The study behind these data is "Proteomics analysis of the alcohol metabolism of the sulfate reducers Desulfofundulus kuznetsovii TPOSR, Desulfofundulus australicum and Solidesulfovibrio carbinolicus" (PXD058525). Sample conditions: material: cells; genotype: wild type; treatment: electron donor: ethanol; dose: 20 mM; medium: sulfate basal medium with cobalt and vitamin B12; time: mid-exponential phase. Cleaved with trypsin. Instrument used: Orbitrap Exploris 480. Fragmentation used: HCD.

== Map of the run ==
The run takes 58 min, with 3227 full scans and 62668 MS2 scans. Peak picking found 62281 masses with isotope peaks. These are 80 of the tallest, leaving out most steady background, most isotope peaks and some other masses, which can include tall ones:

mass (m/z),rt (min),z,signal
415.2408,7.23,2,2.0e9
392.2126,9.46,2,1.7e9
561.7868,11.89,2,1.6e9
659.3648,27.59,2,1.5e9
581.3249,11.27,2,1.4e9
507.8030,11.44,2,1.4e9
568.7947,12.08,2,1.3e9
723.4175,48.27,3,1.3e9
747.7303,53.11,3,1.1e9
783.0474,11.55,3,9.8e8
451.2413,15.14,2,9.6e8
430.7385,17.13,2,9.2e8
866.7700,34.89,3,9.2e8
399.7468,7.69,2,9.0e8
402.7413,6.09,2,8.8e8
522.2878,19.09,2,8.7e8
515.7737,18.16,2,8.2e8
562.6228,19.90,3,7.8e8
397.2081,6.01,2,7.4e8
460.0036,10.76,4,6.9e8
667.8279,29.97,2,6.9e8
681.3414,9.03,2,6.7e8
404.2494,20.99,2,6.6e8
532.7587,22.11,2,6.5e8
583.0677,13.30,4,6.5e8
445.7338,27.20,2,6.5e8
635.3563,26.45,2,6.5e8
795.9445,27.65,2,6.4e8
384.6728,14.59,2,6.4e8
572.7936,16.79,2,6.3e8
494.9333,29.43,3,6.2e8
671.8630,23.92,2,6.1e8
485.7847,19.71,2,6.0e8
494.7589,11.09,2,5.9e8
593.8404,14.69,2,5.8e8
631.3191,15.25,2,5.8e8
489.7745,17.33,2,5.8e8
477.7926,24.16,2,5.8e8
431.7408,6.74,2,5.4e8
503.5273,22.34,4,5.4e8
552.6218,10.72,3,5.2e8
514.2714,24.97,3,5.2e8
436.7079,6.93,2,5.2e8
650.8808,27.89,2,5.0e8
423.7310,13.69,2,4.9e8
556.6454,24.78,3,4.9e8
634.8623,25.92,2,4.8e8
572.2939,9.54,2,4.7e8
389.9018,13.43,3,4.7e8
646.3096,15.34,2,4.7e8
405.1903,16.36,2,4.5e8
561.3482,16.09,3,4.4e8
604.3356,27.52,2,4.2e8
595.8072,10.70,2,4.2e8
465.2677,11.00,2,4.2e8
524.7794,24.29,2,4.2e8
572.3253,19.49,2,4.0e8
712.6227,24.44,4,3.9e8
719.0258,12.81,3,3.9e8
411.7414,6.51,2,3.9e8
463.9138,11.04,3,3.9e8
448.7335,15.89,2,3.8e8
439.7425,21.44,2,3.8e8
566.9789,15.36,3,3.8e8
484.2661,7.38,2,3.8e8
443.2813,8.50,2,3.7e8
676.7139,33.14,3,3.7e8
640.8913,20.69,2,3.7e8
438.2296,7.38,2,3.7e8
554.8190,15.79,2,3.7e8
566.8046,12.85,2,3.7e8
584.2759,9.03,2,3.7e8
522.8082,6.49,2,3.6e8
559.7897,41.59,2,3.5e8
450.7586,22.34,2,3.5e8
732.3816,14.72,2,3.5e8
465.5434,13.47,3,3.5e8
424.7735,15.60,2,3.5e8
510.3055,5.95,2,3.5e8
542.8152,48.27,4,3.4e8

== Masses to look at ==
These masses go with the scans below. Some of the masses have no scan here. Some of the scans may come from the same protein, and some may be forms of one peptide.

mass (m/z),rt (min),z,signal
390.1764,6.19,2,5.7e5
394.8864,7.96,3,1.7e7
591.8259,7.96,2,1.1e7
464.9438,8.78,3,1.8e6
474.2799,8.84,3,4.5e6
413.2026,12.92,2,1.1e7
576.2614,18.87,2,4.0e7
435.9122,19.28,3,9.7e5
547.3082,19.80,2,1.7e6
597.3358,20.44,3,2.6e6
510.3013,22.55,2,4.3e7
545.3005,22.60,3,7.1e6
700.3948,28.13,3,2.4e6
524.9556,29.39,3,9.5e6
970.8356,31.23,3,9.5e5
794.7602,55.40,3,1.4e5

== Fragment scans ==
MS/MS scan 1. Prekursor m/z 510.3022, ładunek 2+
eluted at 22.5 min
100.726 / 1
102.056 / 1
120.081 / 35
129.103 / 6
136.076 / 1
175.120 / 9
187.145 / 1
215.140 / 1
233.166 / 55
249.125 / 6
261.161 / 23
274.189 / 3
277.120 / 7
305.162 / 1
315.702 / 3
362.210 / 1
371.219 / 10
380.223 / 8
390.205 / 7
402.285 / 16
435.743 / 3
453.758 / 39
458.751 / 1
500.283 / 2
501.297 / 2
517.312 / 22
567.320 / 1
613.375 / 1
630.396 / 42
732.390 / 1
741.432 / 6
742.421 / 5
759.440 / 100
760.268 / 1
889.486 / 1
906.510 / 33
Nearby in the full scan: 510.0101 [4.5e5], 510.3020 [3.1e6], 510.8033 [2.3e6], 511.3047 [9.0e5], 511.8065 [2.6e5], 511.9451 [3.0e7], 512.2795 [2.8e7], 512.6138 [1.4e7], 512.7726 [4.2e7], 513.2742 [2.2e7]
Peaks accounted for: 102.056 (immonium E); 120.081 (immonium F); 175.120 (y1+); 233.166 (a2+); 249.125 (int. FE-CO); 261.161 (b2+); 274.189 (y2+); 277.120 (int. FE); 315.702 (y5++); 362.210 (a3+); 371.219 (y6-H2O++); 380.223 (y6++); 390.205 (b3+); 402.285 (y3+); 453.758 (y7++); 500.283 (y4-NH3+); 501.297 (precursor-H2O++); 517.312 (y4+); 613.375 (y5-NH3+); 630.396 (y5+); 741.432 (y6-H2O+); 742.421 (y6-NH3+); 759.440 (y6+); 889.486 (y7-NH3+); 906.510 (y7+)
Sequence: LFELDKVR
P(correct): 99%
Lower-ranked matches: none
From: ATP-dependent Clp protease ATP-binding subunit ClpX (clpX, A0A4P6I2L7, Solidesulfovibrio carbinolicus)

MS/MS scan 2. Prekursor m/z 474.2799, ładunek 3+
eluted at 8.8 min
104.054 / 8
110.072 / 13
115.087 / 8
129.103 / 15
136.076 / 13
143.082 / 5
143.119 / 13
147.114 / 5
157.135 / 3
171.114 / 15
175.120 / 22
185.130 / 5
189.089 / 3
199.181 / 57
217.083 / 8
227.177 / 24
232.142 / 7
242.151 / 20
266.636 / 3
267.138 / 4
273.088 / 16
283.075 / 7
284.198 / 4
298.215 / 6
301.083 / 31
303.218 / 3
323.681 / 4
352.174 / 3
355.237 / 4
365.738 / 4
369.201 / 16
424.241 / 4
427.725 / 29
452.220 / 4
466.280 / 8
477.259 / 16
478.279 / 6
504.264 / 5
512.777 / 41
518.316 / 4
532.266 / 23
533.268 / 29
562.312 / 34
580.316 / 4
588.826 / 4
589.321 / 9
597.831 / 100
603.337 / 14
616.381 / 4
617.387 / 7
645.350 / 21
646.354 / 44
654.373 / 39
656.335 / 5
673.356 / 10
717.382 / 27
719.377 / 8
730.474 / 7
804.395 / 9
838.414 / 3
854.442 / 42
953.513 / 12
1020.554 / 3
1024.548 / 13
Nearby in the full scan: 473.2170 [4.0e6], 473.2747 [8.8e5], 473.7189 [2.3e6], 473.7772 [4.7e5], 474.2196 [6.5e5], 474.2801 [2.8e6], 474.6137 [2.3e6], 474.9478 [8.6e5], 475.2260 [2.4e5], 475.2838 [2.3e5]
Peaks accounted for: 110.072 (immonium H); 136.076 (immonium Y); 143.119 (int. AV-CO); 157.135 (int. LA-CO); 171.114 (int. AV); 175.120 (y1+); 185.130 (int. LA); 199.181 (a2+); 227.177 (b2+); 242.151 (int. AVA); 284.198 (int. LAV); 298.215 (b3+); 303.218 (y2+); 355.237 (int. LAVA); 427.725 (y6++); 466.280 (y3+); 477.259 (y7++); 478.279 (b9++); 504.264 (y8-NH3++); 512.777 (y8++); 562.312 (y9++); 589.321 (y10-NH3++); 597.831 (y10++); 603.337 (y4+); 654.373 (y11++); 717.382 (y5+); 854.442 (y6+); 953.513 (y7+); 1024.548 (y8+)
Sequence: ILAVAVHNHYKR
P(correct): 99%
Lower-ranked matches: none
From: ATP-dependent Clp protease ATP-binding subunit ClpX (clpX, A0A4P6I2L7, Solidesulfovibrio carbinolicus)

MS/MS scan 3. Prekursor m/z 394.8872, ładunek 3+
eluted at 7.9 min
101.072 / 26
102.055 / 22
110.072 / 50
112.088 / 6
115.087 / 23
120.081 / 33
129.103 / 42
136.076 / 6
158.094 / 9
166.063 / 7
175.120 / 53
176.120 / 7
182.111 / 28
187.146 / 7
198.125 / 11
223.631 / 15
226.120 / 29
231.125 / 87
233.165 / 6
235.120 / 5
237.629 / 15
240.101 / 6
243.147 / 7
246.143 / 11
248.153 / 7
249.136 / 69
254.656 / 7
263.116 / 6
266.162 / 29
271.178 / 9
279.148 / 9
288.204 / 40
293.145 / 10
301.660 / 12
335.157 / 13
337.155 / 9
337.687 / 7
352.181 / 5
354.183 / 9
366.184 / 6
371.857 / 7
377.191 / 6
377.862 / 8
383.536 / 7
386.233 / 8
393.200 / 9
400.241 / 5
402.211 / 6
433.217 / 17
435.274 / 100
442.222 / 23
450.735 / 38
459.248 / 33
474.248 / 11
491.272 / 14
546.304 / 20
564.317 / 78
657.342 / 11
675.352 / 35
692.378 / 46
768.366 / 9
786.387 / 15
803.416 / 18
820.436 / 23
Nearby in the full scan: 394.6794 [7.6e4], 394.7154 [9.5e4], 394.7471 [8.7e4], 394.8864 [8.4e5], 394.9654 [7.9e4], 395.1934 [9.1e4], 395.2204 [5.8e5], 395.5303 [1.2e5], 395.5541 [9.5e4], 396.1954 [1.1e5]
Peaks accounted for: 101.072 (immonium Q); 102.055 (immonium E); 110.072 (immonium H); 112.088 (immonium R-NH3); 120.081 (immonium F); 158.094 (y1-NH3+); 175.120 (y1+); 182.111 (b3++); 198.125 (int. PQ-CO); 226.120 (int. PQ); 235.120 (int. HP); 237.629 (b4-NH3++); 246.143 (b4++); 248.153 (b2-H2O+); 249.136 (b2-NH3+); 266.162 (b2+); 271.178 (y2-NH3+); 288.204 (y2+); 301.660 (b5-NH3++); 337.687 (y5-H2O++); 402.211 (y6-NH3++); 435.274 (y3+); 450.735 (y7-NH3++); 459.248 (y7++); 474.248 (b4-NH3+); 491.272 (b4+); 546.304 (y4-H2O+); 564.317 (y4+); 675.352 (y5-NH3+); 692.378 (y5+); 803.416 (y6-NH3+); 820.436 (y6+)
Sequence: KHPQQEFIR
P(correct): 99%
Lower-ranked matches: none
From: ATP-dependent Clp protease ATP-binding subunit ClpX (clpX, A0A4P6I2L7, Solidesulfovibrio carbinolicus)

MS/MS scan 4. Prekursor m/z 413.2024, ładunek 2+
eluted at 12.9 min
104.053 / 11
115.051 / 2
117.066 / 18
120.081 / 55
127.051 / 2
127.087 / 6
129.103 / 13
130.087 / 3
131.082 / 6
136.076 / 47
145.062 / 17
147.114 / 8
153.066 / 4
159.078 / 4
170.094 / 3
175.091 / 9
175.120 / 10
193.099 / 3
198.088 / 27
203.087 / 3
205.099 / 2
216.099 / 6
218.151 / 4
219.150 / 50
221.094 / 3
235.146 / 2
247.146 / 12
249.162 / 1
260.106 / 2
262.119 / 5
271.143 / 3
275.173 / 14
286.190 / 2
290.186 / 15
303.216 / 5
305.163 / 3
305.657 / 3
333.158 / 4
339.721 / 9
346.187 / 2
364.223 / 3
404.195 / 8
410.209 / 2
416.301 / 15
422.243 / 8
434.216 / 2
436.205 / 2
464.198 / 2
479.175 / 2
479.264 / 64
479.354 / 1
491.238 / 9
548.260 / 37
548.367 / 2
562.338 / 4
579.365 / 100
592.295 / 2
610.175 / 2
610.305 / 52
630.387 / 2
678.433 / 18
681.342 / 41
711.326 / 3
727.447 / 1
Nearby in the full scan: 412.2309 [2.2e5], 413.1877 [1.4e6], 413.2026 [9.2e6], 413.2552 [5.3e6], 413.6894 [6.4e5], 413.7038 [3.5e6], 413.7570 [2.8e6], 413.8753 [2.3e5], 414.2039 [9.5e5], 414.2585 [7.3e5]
Peaks accounted for: 104.053 (immonium M); 117.066 (a2+); 120.081 (immonium F); 127.051 (b2-H2O+); 129.103 (y1-H2O+); 130.087 (y1-NH3+); 131.082 (int. SA-CO); 145.062 (b2+); 147.114 (y1+); 159.078 (int. SA); 175.091 (int. AM-CO); 198.088 (b3-H2O+); 203.087 (int. AM); 205.099 (int. GF); 216.099 (b3+); 218.151 (y2+); 260.106 (int. AMG); 262.119 (int. GFG); 275.173 (y3+); 305.657 (y6++); 333.158 (int. GFGA); 404.195 (precursor-H2O++); 422.243 (y4+); 479.264 (y5+); 610.305 (y6+); 681.342 (y7+)
Sequence: GSAMGFGAK
P(correct): 99%
Lower-ranked matches: none
From: ATP-dependent Clp protease ATP-binding subunit ClpX (clpX, A0A4P6I2L7, Solidesulfovibrio carbinolicus)

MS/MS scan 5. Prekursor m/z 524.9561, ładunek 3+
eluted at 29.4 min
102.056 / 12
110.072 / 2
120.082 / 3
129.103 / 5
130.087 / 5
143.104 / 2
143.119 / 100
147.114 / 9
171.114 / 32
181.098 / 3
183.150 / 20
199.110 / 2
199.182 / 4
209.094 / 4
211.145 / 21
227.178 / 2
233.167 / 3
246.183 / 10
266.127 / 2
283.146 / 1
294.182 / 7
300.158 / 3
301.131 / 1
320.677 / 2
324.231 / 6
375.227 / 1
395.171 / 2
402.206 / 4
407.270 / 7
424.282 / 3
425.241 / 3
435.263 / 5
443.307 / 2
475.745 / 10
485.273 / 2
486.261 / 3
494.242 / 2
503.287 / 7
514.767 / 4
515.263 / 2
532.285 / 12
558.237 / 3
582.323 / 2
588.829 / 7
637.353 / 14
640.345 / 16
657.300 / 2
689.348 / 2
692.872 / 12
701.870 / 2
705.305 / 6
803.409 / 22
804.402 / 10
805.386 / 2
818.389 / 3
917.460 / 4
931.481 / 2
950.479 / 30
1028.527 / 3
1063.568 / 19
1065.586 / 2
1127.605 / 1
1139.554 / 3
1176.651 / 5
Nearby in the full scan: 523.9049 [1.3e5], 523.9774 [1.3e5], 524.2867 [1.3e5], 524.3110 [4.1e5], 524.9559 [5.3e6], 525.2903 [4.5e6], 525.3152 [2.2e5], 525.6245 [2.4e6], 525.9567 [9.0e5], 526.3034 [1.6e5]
Peaks accounted for: 102.056 (immonium E); 110.072 (immonium H); 120.082 (immonium F); 129.103 (y1-H2O+); 130.087 (y1-NH3+); 143.119 (a2+); 147.114 (y1+); 171.114 (b2+); 183.150 (int. PL-CO); 199.182 (int. LL-CO); 211.145 (int. PL); 227.178 (int. LL); 246.183 (y2+); 266.127 (int. HQ); 300.158 (b3+); 301.131 (int. YH); 320.677 (y5++); 324.231 (int. PLL); 375.227 (y3+); 395.171 (int. HQE); 402.206 (y6++); 425.241 (y10+++); 475.745 (y7++); 485.273 (y4-H2O+); 486.261 (y4-NH3+); 494.242 (int. HQEV); 503.287 (y4+); 532.285 (y8++); 558.237 (int. YHQE); 588.829 (y9++); 637.353 (y10++); 640.345 (y5+); 692.872 (y11-H2O++); 701.870 (y11++); 803.409 (y6+); 950.479 (y7+); 1063.568 (y8+); 1176.651 (y9+)
Sequence: GIEPLLFYHQEVK
P(correct): 99%
Lower-ranked matches: none
From: ATP-dependent Clp protease ATP-binding subunit ClpX (clpX, A0A4P6I2L7, Solidesulfovibrio carbinolicus)

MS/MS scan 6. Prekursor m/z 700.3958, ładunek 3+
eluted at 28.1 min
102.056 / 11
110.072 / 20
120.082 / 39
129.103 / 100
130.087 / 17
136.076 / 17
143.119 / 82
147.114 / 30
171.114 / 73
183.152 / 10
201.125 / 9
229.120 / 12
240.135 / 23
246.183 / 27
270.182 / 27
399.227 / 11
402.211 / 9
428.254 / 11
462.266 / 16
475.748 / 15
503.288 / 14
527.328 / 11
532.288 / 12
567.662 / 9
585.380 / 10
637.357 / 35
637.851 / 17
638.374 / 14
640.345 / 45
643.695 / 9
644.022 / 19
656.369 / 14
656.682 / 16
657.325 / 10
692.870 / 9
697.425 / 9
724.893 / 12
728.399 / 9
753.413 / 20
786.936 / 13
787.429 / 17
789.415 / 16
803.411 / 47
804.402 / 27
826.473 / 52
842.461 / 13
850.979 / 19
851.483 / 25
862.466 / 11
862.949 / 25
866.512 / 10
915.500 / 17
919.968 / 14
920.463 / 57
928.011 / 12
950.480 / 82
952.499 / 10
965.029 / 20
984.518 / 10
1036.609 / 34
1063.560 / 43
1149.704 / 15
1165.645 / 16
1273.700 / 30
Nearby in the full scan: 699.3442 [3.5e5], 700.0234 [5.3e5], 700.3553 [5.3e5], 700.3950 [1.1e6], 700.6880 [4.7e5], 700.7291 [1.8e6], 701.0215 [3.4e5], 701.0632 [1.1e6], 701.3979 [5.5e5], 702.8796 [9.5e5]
Compared with scan 5, this peptide measures about 526.32 Da heavier. Recurring here: scan 5's y5+, y6+, y6++, y7+, y7++, y8+, y8++ and y10++. Moved by the same mass, divided by the ion's charge: scan 5's b2+ to 697.425 (b7+ here), b3+ to 826.473 (b8+ here), y11++ to 965.029 (y16++ here).
Peaks accounted for: 102.056 (immonium E); 110.072 (immonium H); 120.082 (immonium F); 129.103 (y1-H2O+); 130.087 (y1-NH3+); 136.076 (immonium Y); 143.119 (a2+); 147.114 (y1+); 171.114 (b2+); 201.125 (int. VE-CO); 229.120 (int. VE); 246.183 (y2+); 270.182 (b3+); 399.227 (b4+); 402.211 (y6++); 428.254 (int. EKGI); 462.266 (b9++); 475.748 (y7++); 503.288 (y4+); 527.328 (b5+); 532.288 (y8++); 637.357 (y10++); 640.345 (y5+); 643.695 (y16+++); 692.870 (y11-H2O++); 697.425 (b7+); 786.936 (y13++); 803.411 (y6+); 826.473 (b8+); 842.461 (y14-NH3++); 850.979 (y14++); 851.483 (y14++ isotope); 915.500 (y15++); 950.480 (y7+); 965.029 (y16++); 1036.609 (b10+); 1063.560 (y8+); 1149.704 (b11+); 1273.700 (y10+)
Sequence: AVVEKGIEPLLFYHQEVK
P(correct): 99%
Lower-ranked matches: none
From: ATP-dependent Clp protease ATP-binding subunit ClpX (clpX, A0A4P6I2L7, Solidesulfovibrio carbinolicus)

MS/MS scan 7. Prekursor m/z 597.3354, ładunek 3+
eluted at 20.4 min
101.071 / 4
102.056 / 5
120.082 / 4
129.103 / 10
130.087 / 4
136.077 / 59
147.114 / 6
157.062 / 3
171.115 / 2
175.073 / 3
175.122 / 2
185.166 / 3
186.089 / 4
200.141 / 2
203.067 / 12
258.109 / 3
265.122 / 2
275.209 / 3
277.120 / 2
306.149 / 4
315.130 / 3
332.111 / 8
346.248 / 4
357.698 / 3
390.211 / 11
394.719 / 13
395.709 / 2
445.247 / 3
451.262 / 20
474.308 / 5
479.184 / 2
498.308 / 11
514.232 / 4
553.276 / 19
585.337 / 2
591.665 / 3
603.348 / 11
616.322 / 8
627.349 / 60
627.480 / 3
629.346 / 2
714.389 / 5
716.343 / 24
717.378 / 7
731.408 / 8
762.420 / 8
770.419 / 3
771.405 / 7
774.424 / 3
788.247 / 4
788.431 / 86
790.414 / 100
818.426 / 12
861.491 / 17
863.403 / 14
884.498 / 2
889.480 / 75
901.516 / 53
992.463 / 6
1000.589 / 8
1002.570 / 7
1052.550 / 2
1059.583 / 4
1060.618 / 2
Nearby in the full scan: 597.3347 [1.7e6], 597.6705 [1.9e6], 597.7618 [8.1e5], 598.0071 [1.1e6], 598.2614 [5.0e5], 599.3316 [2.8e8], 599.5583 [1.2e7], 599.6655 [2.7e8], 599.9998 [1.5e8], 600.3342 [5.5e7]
Peaks accounted for: 101.071 (immonium Q); 102.056 (immonium E); 129.103 (y1-H2O+); 130.087 (y1-NH3+); 136.077 (immonium Y); 147.114 (y1+); 171.115 (int. IG); 186.089 (int. GQ); 200.141 (int. AK); 258.109 (int. QE); 275.209 (y2+); 315.130 (int. GQE); 346.248 (y3+); 357.698 (y6-NH3++); 394.719 (y7++); 395.709 (b6++); 445.247 (b7++); 451.262 (y8++); 474.308 (y4+); 498.308 (b4+); 585.337 (y5-H2O+); 591.665 (precursor-NH3+++); 603.348 (y5+); 627.349 (b5+); 714.389 (y6-NH3+); 731.408 (y6+); 762.420 (a6+); 770.419 (y7-H2O+); 771.405 (y7-NH3+); 788.431 (y7+); 790.414 (b6+); 861.491 (a7+); 884.498 (y8-NH3+); 889.480 (b7+); 901.516 (y8+); 1000.589 (y9+); 1002.570 (b8+); 1059.583 (b9+)
Sequence: RLLDEYVIGQEQAKK
P(correct): 99%
Lower-ranked matches: none
From: ATP-dependent Clp protease ATP-binding subunit ClpX (clpX, A0A4P6I2L7, Solidesulfovibrio carbinolicus)
Likely interfering peptide: SDEFYYGTGR (2+, m/z 597.76): 175.122 (y1+); 203.067 (b2+); 332.111 (b3+); 390.211 (y4+); 479.184 (b4+); 553.276 (y5+); 716.343 (y6+)

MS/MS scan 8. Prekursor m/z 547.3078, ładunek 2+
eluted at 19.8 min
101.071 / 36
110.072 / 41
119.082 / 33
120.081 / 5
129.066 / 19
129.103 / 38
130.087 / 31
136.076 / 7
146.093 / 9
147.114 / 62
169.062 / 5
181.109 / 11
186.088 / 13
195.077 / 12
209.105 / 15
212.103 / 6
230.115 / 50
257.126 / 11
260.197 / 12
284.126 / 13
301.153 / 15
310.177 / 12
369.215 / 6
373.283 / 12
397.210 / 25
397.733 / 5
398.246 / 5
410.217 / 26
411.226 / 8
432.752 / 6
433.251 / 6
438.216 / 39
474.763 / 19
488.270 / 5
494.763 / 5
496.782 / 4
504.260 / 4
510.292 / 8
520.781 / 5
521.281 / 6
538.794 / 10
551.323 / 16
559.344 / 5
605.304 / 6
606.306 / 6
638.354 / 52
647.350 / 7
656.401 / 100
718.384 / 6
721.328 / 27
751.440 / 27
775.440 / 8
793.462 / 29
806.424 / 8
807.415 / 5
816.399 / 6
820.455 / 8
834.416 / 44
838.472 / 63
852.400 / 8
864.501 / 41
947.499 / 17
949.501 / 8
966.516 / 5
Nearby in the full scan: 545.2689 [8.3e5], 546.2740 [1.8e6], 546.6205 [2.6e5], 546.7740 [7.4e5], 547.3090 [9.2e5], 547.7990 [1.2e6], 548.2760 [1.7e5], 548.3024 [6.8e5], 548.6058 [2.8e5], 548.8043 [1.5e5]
Peaks accounted for: 101.071 (immonium Q); 110.072 (immonium H); 129.103 (y1-H2O+); 130.087 (y1-NH3+); 147.114 (y1+); 181.109 (int. AH-CO); 209.105 (int. AH); 212.103 (b2-H2O+); 230.115 (b2+); 260.197 (y2+); 284.126 (b3-NH3+); 301.153 (b3+); 373.283 (y3+); 397.210 (int. PADL); 410.217 (a4+); 432.752 (y8++); 433.251 (y8++ isotope); 438.216 (b4+); 488.270 (y9-NH3++); 496.782 (y9++); 510.292 (int. PADLI); 538.794 (precursor-NH3++); 559.344 (y5+); 606.306 (b6+); 656.401 (y6+); 721.328 (b7+); 775.440 (y7-H2O+); 793.462 (y7+); 806.424 (a8+); 816.399 (b8-H2O+); 834.416 (b8+); 864.501 (y8+); 947.499 (b9+)
Sequence: TQAHPADLIK
P(correct): 99%
Lower-ranked matches: none
From: ATP-dependent Clp protease ATP-binding subunit ClpX (clpX, A0A4P6I2L7, Solidesulfovibrio carbinolicus)

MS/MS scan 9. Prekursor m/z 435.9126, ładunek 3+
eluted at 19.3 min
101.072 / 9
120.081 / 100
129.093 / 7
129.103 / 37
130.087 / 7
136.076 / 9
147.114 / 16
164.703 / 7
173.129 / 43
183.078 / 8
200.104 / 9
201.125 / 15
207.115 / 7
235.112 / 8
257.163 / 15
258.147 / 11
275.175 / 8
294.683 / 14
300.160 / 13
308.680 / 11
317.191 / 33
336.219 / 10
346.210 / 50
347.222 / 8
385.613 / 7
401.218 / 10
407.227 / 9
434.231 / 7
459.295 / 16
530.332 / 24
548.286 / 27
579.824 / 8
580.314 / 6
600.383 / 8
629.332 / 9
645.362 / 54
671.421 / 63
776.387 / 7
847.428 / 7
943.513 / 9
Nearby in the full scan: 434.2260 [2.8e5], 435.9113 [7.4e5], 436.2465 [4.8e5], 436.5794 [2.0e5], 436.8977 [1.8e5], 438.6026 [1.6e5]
Peaks accounted for: 101.072 (immonium Q); 120.081 (immonium F); 129.103 (y1-H2O+); 130.087 (y1-NH3+); 147.114 (y1+); 200.104 (int. AQ); 207.115 (a2+); 235.112 (b2+); 257.163 (y2-H2O+); 258.147 (y2-NH3+); 275.175 (y2+); 346.210 (y3+); 401.218 (int. SKNA); 459.295 (y4+); 530.332 (y5+); 548.286 (b5+); 579.824 (y11++); 580.314 (b11++); 645.362 (y6+); 776.387 (b7+); 847.428 (b8+); 943.513 (y9+)
Sequence: FSKNALDAIAQK
P(correct): 99%
Lower-ranked matches: none
From: ATP-dependent Clp protease ATP-binding subunit ClpX (clpX, A0A4P6I2L7, Solidesulfovibrio carbinolicus)

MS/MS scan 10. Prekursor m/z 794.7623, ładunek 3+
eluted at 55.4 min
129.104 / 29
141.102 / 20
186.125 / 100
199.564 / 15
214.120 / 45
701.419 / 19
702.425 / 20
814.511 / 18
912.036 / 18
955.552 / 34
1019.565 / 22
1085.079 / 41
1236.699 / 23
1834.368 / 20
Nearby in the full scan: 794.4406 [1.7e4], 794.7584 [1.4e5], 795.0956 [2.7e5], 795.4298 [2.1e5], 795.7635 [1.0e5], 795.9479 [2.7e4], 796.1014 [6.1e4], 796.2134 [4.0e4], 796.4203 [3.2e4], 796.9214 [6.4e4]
Peaks accounted for: 129.104 (y1-H2O+); 186.125 (a2+); 214.120 (b2+); 701.419 (y7+); 814.511 (y8+); 1019.565 (y18++); 1085.079 (y19++); 1236.699 (y11+)
Sequence: NVMESIMLDIMYKLPSLTGVK
P(correct): 90%
Lower-ranked matches: none
From: ATP-dependent Clp protease ATP-binding subunit ClpX (clpX, A0A4P6I2L7, Solidesulfovibrio carbinolicus)

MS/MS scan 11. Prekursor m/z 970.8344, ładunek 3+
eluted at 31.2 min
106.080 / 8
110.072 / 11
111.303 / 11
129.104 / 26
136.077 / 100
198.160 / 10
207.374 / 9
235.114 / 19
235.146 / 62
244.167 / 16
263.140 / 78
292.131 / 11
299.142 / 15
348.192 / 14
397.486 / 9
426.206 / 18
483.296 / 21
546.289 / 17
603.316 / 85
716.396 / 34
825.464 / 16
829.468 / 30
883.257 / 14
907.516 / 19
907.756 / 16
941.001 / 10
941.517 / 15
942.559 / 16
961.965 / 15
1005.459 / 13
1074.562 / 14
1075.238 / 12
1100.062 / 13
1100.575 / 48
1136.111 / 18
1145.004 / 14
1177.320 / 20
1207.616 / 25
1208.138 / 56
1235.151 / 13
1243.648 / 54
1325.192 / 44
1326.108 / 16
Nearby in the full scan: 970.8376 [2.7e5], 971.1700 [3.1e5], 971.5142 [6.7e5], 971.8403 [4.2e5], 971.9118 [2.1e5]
Peaks accounted for: 129.104 (y1-H2O+); 136.077 (immonium Y); 235.146 (a2+); 263.140 (b2+); 292.131 (int. YAG); 348.192 (y4+); 426.206 (b3+); 546.289 (y6+); 603.316 (y7+); 716.396 (y8+); 829.468 (y9+); 942.559 (y10+); 1100.062 (y22++); 1207.616 (y25++)
Sequence: VYYAGSAGADDVEIDKSNILLIGPTGSGK
P(correct): 90%
Lower-ranked matches: none
From: ATP-dependent Clp protease ATP-binding subunit ClpX (clpX, A0A4P6I2L7, Solidesulfovibrio carbinolicus)

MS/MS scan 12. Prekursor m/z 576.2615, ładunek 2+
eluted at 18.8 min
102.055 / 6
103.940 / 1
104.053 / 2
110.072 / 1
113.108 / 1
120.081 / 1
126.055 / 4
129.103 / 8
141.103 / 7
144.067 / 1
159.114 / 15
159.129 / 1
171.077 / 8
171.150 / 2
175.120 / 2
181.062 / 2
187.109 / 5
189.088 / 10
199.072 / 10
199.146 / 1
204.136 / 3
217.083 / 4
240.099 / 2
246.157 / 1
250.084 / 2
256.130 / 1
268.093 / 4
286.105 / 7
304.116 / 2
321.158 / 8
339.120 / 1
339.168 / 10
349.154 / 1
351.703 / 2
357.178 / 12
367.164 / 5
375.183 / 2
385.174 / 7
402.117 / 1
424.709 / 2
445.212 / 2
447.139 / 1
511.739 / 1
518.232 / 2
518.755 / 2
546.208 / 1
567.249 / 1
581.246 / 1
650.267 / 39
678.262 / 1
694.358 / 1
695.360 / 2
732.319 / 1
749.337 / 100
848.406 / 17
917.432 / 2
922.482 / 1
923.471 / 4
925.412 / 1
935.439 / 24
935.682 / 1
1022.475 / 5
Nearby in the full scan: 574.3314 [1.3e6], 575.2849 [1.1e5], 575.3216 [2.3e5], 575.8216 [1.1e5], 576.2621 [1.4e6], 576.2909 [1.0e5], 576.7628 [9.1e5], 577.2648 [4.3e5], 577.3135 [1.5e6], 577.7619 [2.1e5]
Peaks accounted for: 102.055 (a1+); 129.103 (y1-H2O+); 187.109 (y2-NH3+); 189.088 (a2+); 199.072 (b2-H2O+); 204.136 (y2+); 217.083 (b2+); 286.105 (b3-H2O+); 304.116 (b3+); 385.174 (b4-H2O+); 424.709 (y8++); 511.739 (y10++); 749.337 (y7+); 848.406 (y8+); 917.432 (y9-H2O+); 935.439 (y9+); 1022.475 (y10+)
Sequence: ESSVEETEGGK
P(correct): 30%
Lower-ranked matches: anything else - 70%

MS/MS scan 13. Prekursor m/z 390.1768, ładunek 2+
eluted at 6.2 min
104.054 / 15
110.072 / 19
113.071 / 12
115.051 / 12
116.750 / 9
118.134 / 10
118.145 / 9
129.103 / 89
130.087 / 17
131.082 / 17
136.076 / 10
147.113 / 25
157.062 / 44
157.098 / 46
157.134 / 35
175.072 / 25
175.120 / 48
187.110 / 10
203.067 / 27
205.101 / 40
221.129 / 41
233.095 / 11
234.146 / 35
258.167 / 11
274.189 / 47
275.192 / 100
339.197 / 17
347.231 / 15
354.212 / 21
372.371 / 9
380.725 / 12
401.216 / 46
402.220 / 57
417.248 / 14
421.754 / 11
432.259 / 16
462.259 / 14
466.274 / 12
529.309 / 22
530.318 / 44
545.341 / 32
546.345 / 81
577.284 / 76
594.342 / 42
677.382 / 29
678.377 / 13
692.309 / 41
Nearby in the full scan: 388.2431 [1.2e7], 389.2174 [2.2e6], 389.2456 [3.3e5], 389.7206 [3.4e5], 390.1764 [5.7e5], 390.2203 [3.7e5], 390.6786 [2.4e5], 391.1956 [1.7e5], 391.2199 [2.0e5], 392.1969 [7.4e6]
Peaks accounted for: 129.103 (y1-H2O+); 130.087 (y1-NH3+); 147.113 (y1+); 175.072 (a2+); 203.067 (b2+); 234.146 (y2+); 347.231 (y3+); 462.259 (y4+); 577.284 (y5+); 692.309 (y6+)
Sequence: SDDDLSK
P(correct): 99%
Lower-ranked matches: none
From: ATP-dependent Clp protease ATP-binding subunit ClpX (clpX, A0A4P6I2L7, Solidesulfovibrio carbinolicus)

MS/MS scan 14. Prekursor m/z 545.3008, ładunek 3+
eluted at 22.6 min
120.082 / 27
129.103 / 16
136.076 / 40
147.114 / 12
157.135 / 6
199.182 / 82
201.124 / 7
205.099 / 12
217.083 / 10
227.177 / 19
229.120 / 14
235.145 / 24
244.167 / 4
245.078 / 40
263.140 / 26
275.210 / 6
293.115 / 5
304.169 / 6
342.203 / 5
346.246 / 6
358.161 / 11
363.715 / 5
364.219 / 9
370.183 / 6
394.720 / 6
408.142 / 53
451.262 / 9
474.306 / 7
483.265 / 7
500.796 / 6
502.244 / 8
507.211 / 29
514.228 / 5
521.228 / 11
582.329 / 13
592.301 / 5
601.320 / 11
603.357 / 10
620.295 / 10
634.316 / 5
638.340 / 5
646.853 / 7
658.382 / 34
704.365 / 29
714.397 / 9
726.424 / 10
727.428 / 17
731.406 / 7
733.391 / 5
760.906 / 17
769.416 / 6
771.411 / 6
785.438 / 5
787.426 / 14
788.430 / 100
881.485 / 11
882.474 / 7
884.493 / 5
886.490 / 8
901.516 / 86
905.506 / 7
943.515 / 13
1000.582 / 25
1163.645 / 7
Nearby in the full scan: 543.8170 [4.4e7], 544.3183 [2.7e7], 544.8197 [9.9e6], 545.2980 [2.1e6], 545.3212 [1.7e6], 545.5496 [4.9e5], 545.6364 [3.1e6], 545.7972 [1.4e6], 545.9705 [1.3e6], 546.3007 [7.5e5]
Relative to scan 7, this peptide measures about 156.10 Da lighter. Recurring here: scan 7's y3+, y4+, y6+, y7+, y7++, y8+, y8++ and y9+. Shifted by that mass: scan 7's b4+ to 342.203 (b3+ here), b6+ to 634.316 (b5+ here).
Peaks accounted for: 129.103 (y1-H2O+); 136.076 (immonium Y); 147.114 (y1+); 199.182 (a2+); 201.124 (int. LD-CO); 217.083 (int. DE-CO); 227.177 (b2+); 229.120 (int. LD); 235.145 (int. YV-CO); 245.078 (int. DE); 263.140 (int. YV); 275.210 (y2+); 293.115 (int. EY); 342.203 (b3+); 346.246 (y3+); 358.161 (int. LDE); 394.720 (y7++); 408.142 (int. DEY); 451.262 (y8++); 474.306 (y4+); 500.796 (y9++); 507.211 (int. DEYV); 521.228 (int. LDEY); 582.329 (y10++); 634.316 (b5+); 638.340 (y11-NH3++); 646.853 (y11++); 704.365 (y12++); 731.406 (y6+); 760.906 (y13++); 771.411 (y7-NH3+); 788.430 (y7+); 884.493 (y8-NH3+); 901.516 (y8+); 1000.582 (y9+); 1163.645 (y10+)
Sequence: LLDEYVIGQEQAKK
P(correct): 99%
Lower-ranked matches: none
From: ATP-dependent Clp protease ATP-binding subunit ClpX (clpX, A0A4P6I2L7, Solidesulfovibrio carbinolicus)

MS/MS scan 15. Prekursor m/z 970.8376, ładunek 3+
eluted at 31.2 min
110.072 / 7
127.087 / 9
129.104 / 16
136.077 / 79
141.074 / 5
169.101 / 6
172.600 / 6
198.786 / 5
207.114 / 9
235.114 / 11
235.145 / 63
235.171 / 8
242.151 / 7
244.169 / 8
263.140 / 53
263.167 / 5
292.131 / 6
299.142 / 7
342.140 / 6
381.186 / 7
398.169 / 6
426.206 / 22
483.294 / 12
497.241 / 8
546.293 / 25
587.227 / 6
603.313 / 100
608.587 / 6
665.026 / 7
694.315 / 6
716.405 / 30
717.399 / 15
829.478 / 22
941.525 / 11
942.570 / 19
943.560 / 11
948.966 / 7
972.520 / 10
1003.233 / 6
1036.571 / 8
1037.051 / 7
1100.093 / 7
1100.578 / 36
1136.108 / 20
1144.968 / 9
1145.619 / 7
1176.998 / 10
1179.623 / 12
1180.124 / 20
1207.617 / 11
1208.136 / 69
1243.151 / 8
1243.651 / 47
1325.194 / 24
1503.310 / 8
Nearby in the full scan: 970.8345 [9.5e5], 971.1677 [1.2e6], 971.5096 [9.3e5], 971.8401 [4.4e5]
Same precursor as scan 11 and at about the same time. Shared peaks include scan 11's b2+, b3+, y6+, y7+, y8+, y9+, y10+ and y25++.
Peaks accounted for: 129.104 (y1-H2O+); 136.077 (immonium Y); 235.145 (a2+); 263.140 (b2+); 292.131 (int. YAG); 426.206 (b3+); 497.241 (b4+); 546.293 (y6+); 603.313 (y7+); 694.315 (b7-H2O+); 716.405 (y8+); 829.478 (y9+); 942.570 (y10+); 1100.093 (y22++); 1207.617 (y25++); 1243.151 (y26++)
Sequence: VYYAGSAGADDVEIDKSNILLIGPTGSGK
P(correct): 90%
Lower-ranked matches: none
From: ATP-dependent Clp protease ATP-binding subunit ClpX (clpX, A0A4P6I2L7, Solidesulfovibrio carbinolicus)

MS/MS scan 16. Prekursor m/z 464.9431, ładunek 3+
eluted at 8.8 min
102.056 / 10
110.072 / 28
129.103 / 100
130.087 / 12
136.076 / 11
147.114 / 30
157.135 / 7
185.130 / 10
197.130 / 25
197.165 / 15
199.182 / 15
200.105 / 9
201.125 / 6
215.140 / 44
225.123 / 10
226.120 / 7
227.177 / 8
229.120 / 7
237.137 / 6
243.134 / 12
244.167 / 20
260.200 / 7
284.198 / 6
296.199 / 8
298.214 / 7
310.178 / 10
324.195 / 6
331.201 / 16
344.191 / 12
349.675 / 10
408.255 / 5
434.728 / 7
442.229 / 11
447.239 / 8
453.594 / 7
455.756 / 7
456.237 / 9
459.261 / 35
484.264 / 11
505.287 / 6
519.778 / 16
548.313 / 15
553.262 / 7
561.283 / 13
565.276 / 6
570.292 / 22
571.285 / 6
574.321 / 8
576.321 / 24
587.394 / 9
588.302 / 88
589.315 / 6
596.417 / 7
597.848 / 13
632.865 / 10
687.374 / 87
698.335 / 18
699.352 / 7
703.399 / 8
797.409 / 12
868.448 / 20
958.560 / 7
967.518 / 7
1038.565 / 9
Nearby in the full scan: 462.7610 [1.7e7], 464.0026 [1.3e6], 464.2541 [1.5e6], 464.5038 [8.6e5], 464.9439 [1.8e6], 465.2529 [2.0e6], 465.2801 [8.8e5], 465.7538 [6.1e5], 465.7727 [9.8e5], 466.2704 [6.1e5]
Peaks accounted for: 110.072 (immonium H); 129.103 (y1-H2O+); 130.087 (y1-NH3+); 136.076 (immonium Y); 147.114 (y1+); 284.198 (int. LAV); 298.214 (int. ILA); 310.178 (y2+); 349.675 (y5++); 434.728 (y7++); 447.239 (y3+); 484.264 (y8++); 519.778 (y9++); 561.283 (y4+); 576.321 (y10++); 596.417 (b6+); 632.865 (y11++); 698.335 (y5+); 797.409 (y6+); 868.448 (y7+); 967.518 (y8+)
Sequence: KILAVAVHNHYK
P(correct): 99%
Lower-ranked matches: none
From: ATP-dependent Clp protease ATP-binding subunit ClpX (clpX, A0A4P6I2L7, Solidesulfovibrio carbinolicus)
Likely interfering peptide: ELVEQSPK (2+, m/z 465.25): 243.134 (b2+); 244.167 (y2+); 331.201 (y3+); 459.261 (y4+); 588.302 (y5+); 687.374 (y6+)

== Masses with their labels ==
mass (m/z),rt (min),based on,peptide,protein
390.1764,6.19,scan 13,SDDDLSK,clpX
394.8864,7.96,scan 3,KHPQQEFIR,clpX
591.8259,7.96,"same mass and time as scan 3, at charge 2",KHPQQEFIR,clpX
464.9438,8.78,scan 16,KILAVAVHNHYK,clpX
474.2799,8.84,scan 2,ILAVAVHNHYKR,clpX
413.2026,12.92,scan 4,GSAMGFGAK,clpX
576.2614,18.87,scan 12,ESSVEETEGGK (only a guess),-
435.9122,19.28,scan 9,FSKNALDAIAQK,clpX
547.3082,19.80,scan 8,TQAHPADLIK,clpX
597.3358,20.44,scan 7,RLLDEYVIGQEQAKK,clpX
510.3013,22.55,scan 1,LFELDKVR,clpX
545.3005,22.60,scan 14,LLDEYVIGQEQAKK,clpX
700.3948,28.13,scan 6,AVVEKGIEPLLFYHQEVK,clpX
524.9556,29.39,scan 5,GIEPLLFYHQEVK,clpX
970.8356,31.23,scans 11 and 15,VYYAGSAGADDVEIDKSNILLIGPTGSGK,clpX
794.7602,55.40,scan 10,NVMESIMLDIMYKLPSLTGVK,clpX

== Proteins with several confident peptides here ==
- Scans 1, 2, 3, 4, 5, 6, 7, 8, 9, 10, 11, 13, 14, 15 and 16: 14 peptides of ATP-dependent Clp protease ATP-binding subunit ClpX (clpX, A0A4P6I2L7, Solidesulfovibrio carbinolicus). These scans cover residues 69-124, 228-236, 263-271, 276-282, 285-294, 337-344, 347-358, 371-391 and 398-415 of its 417 residues.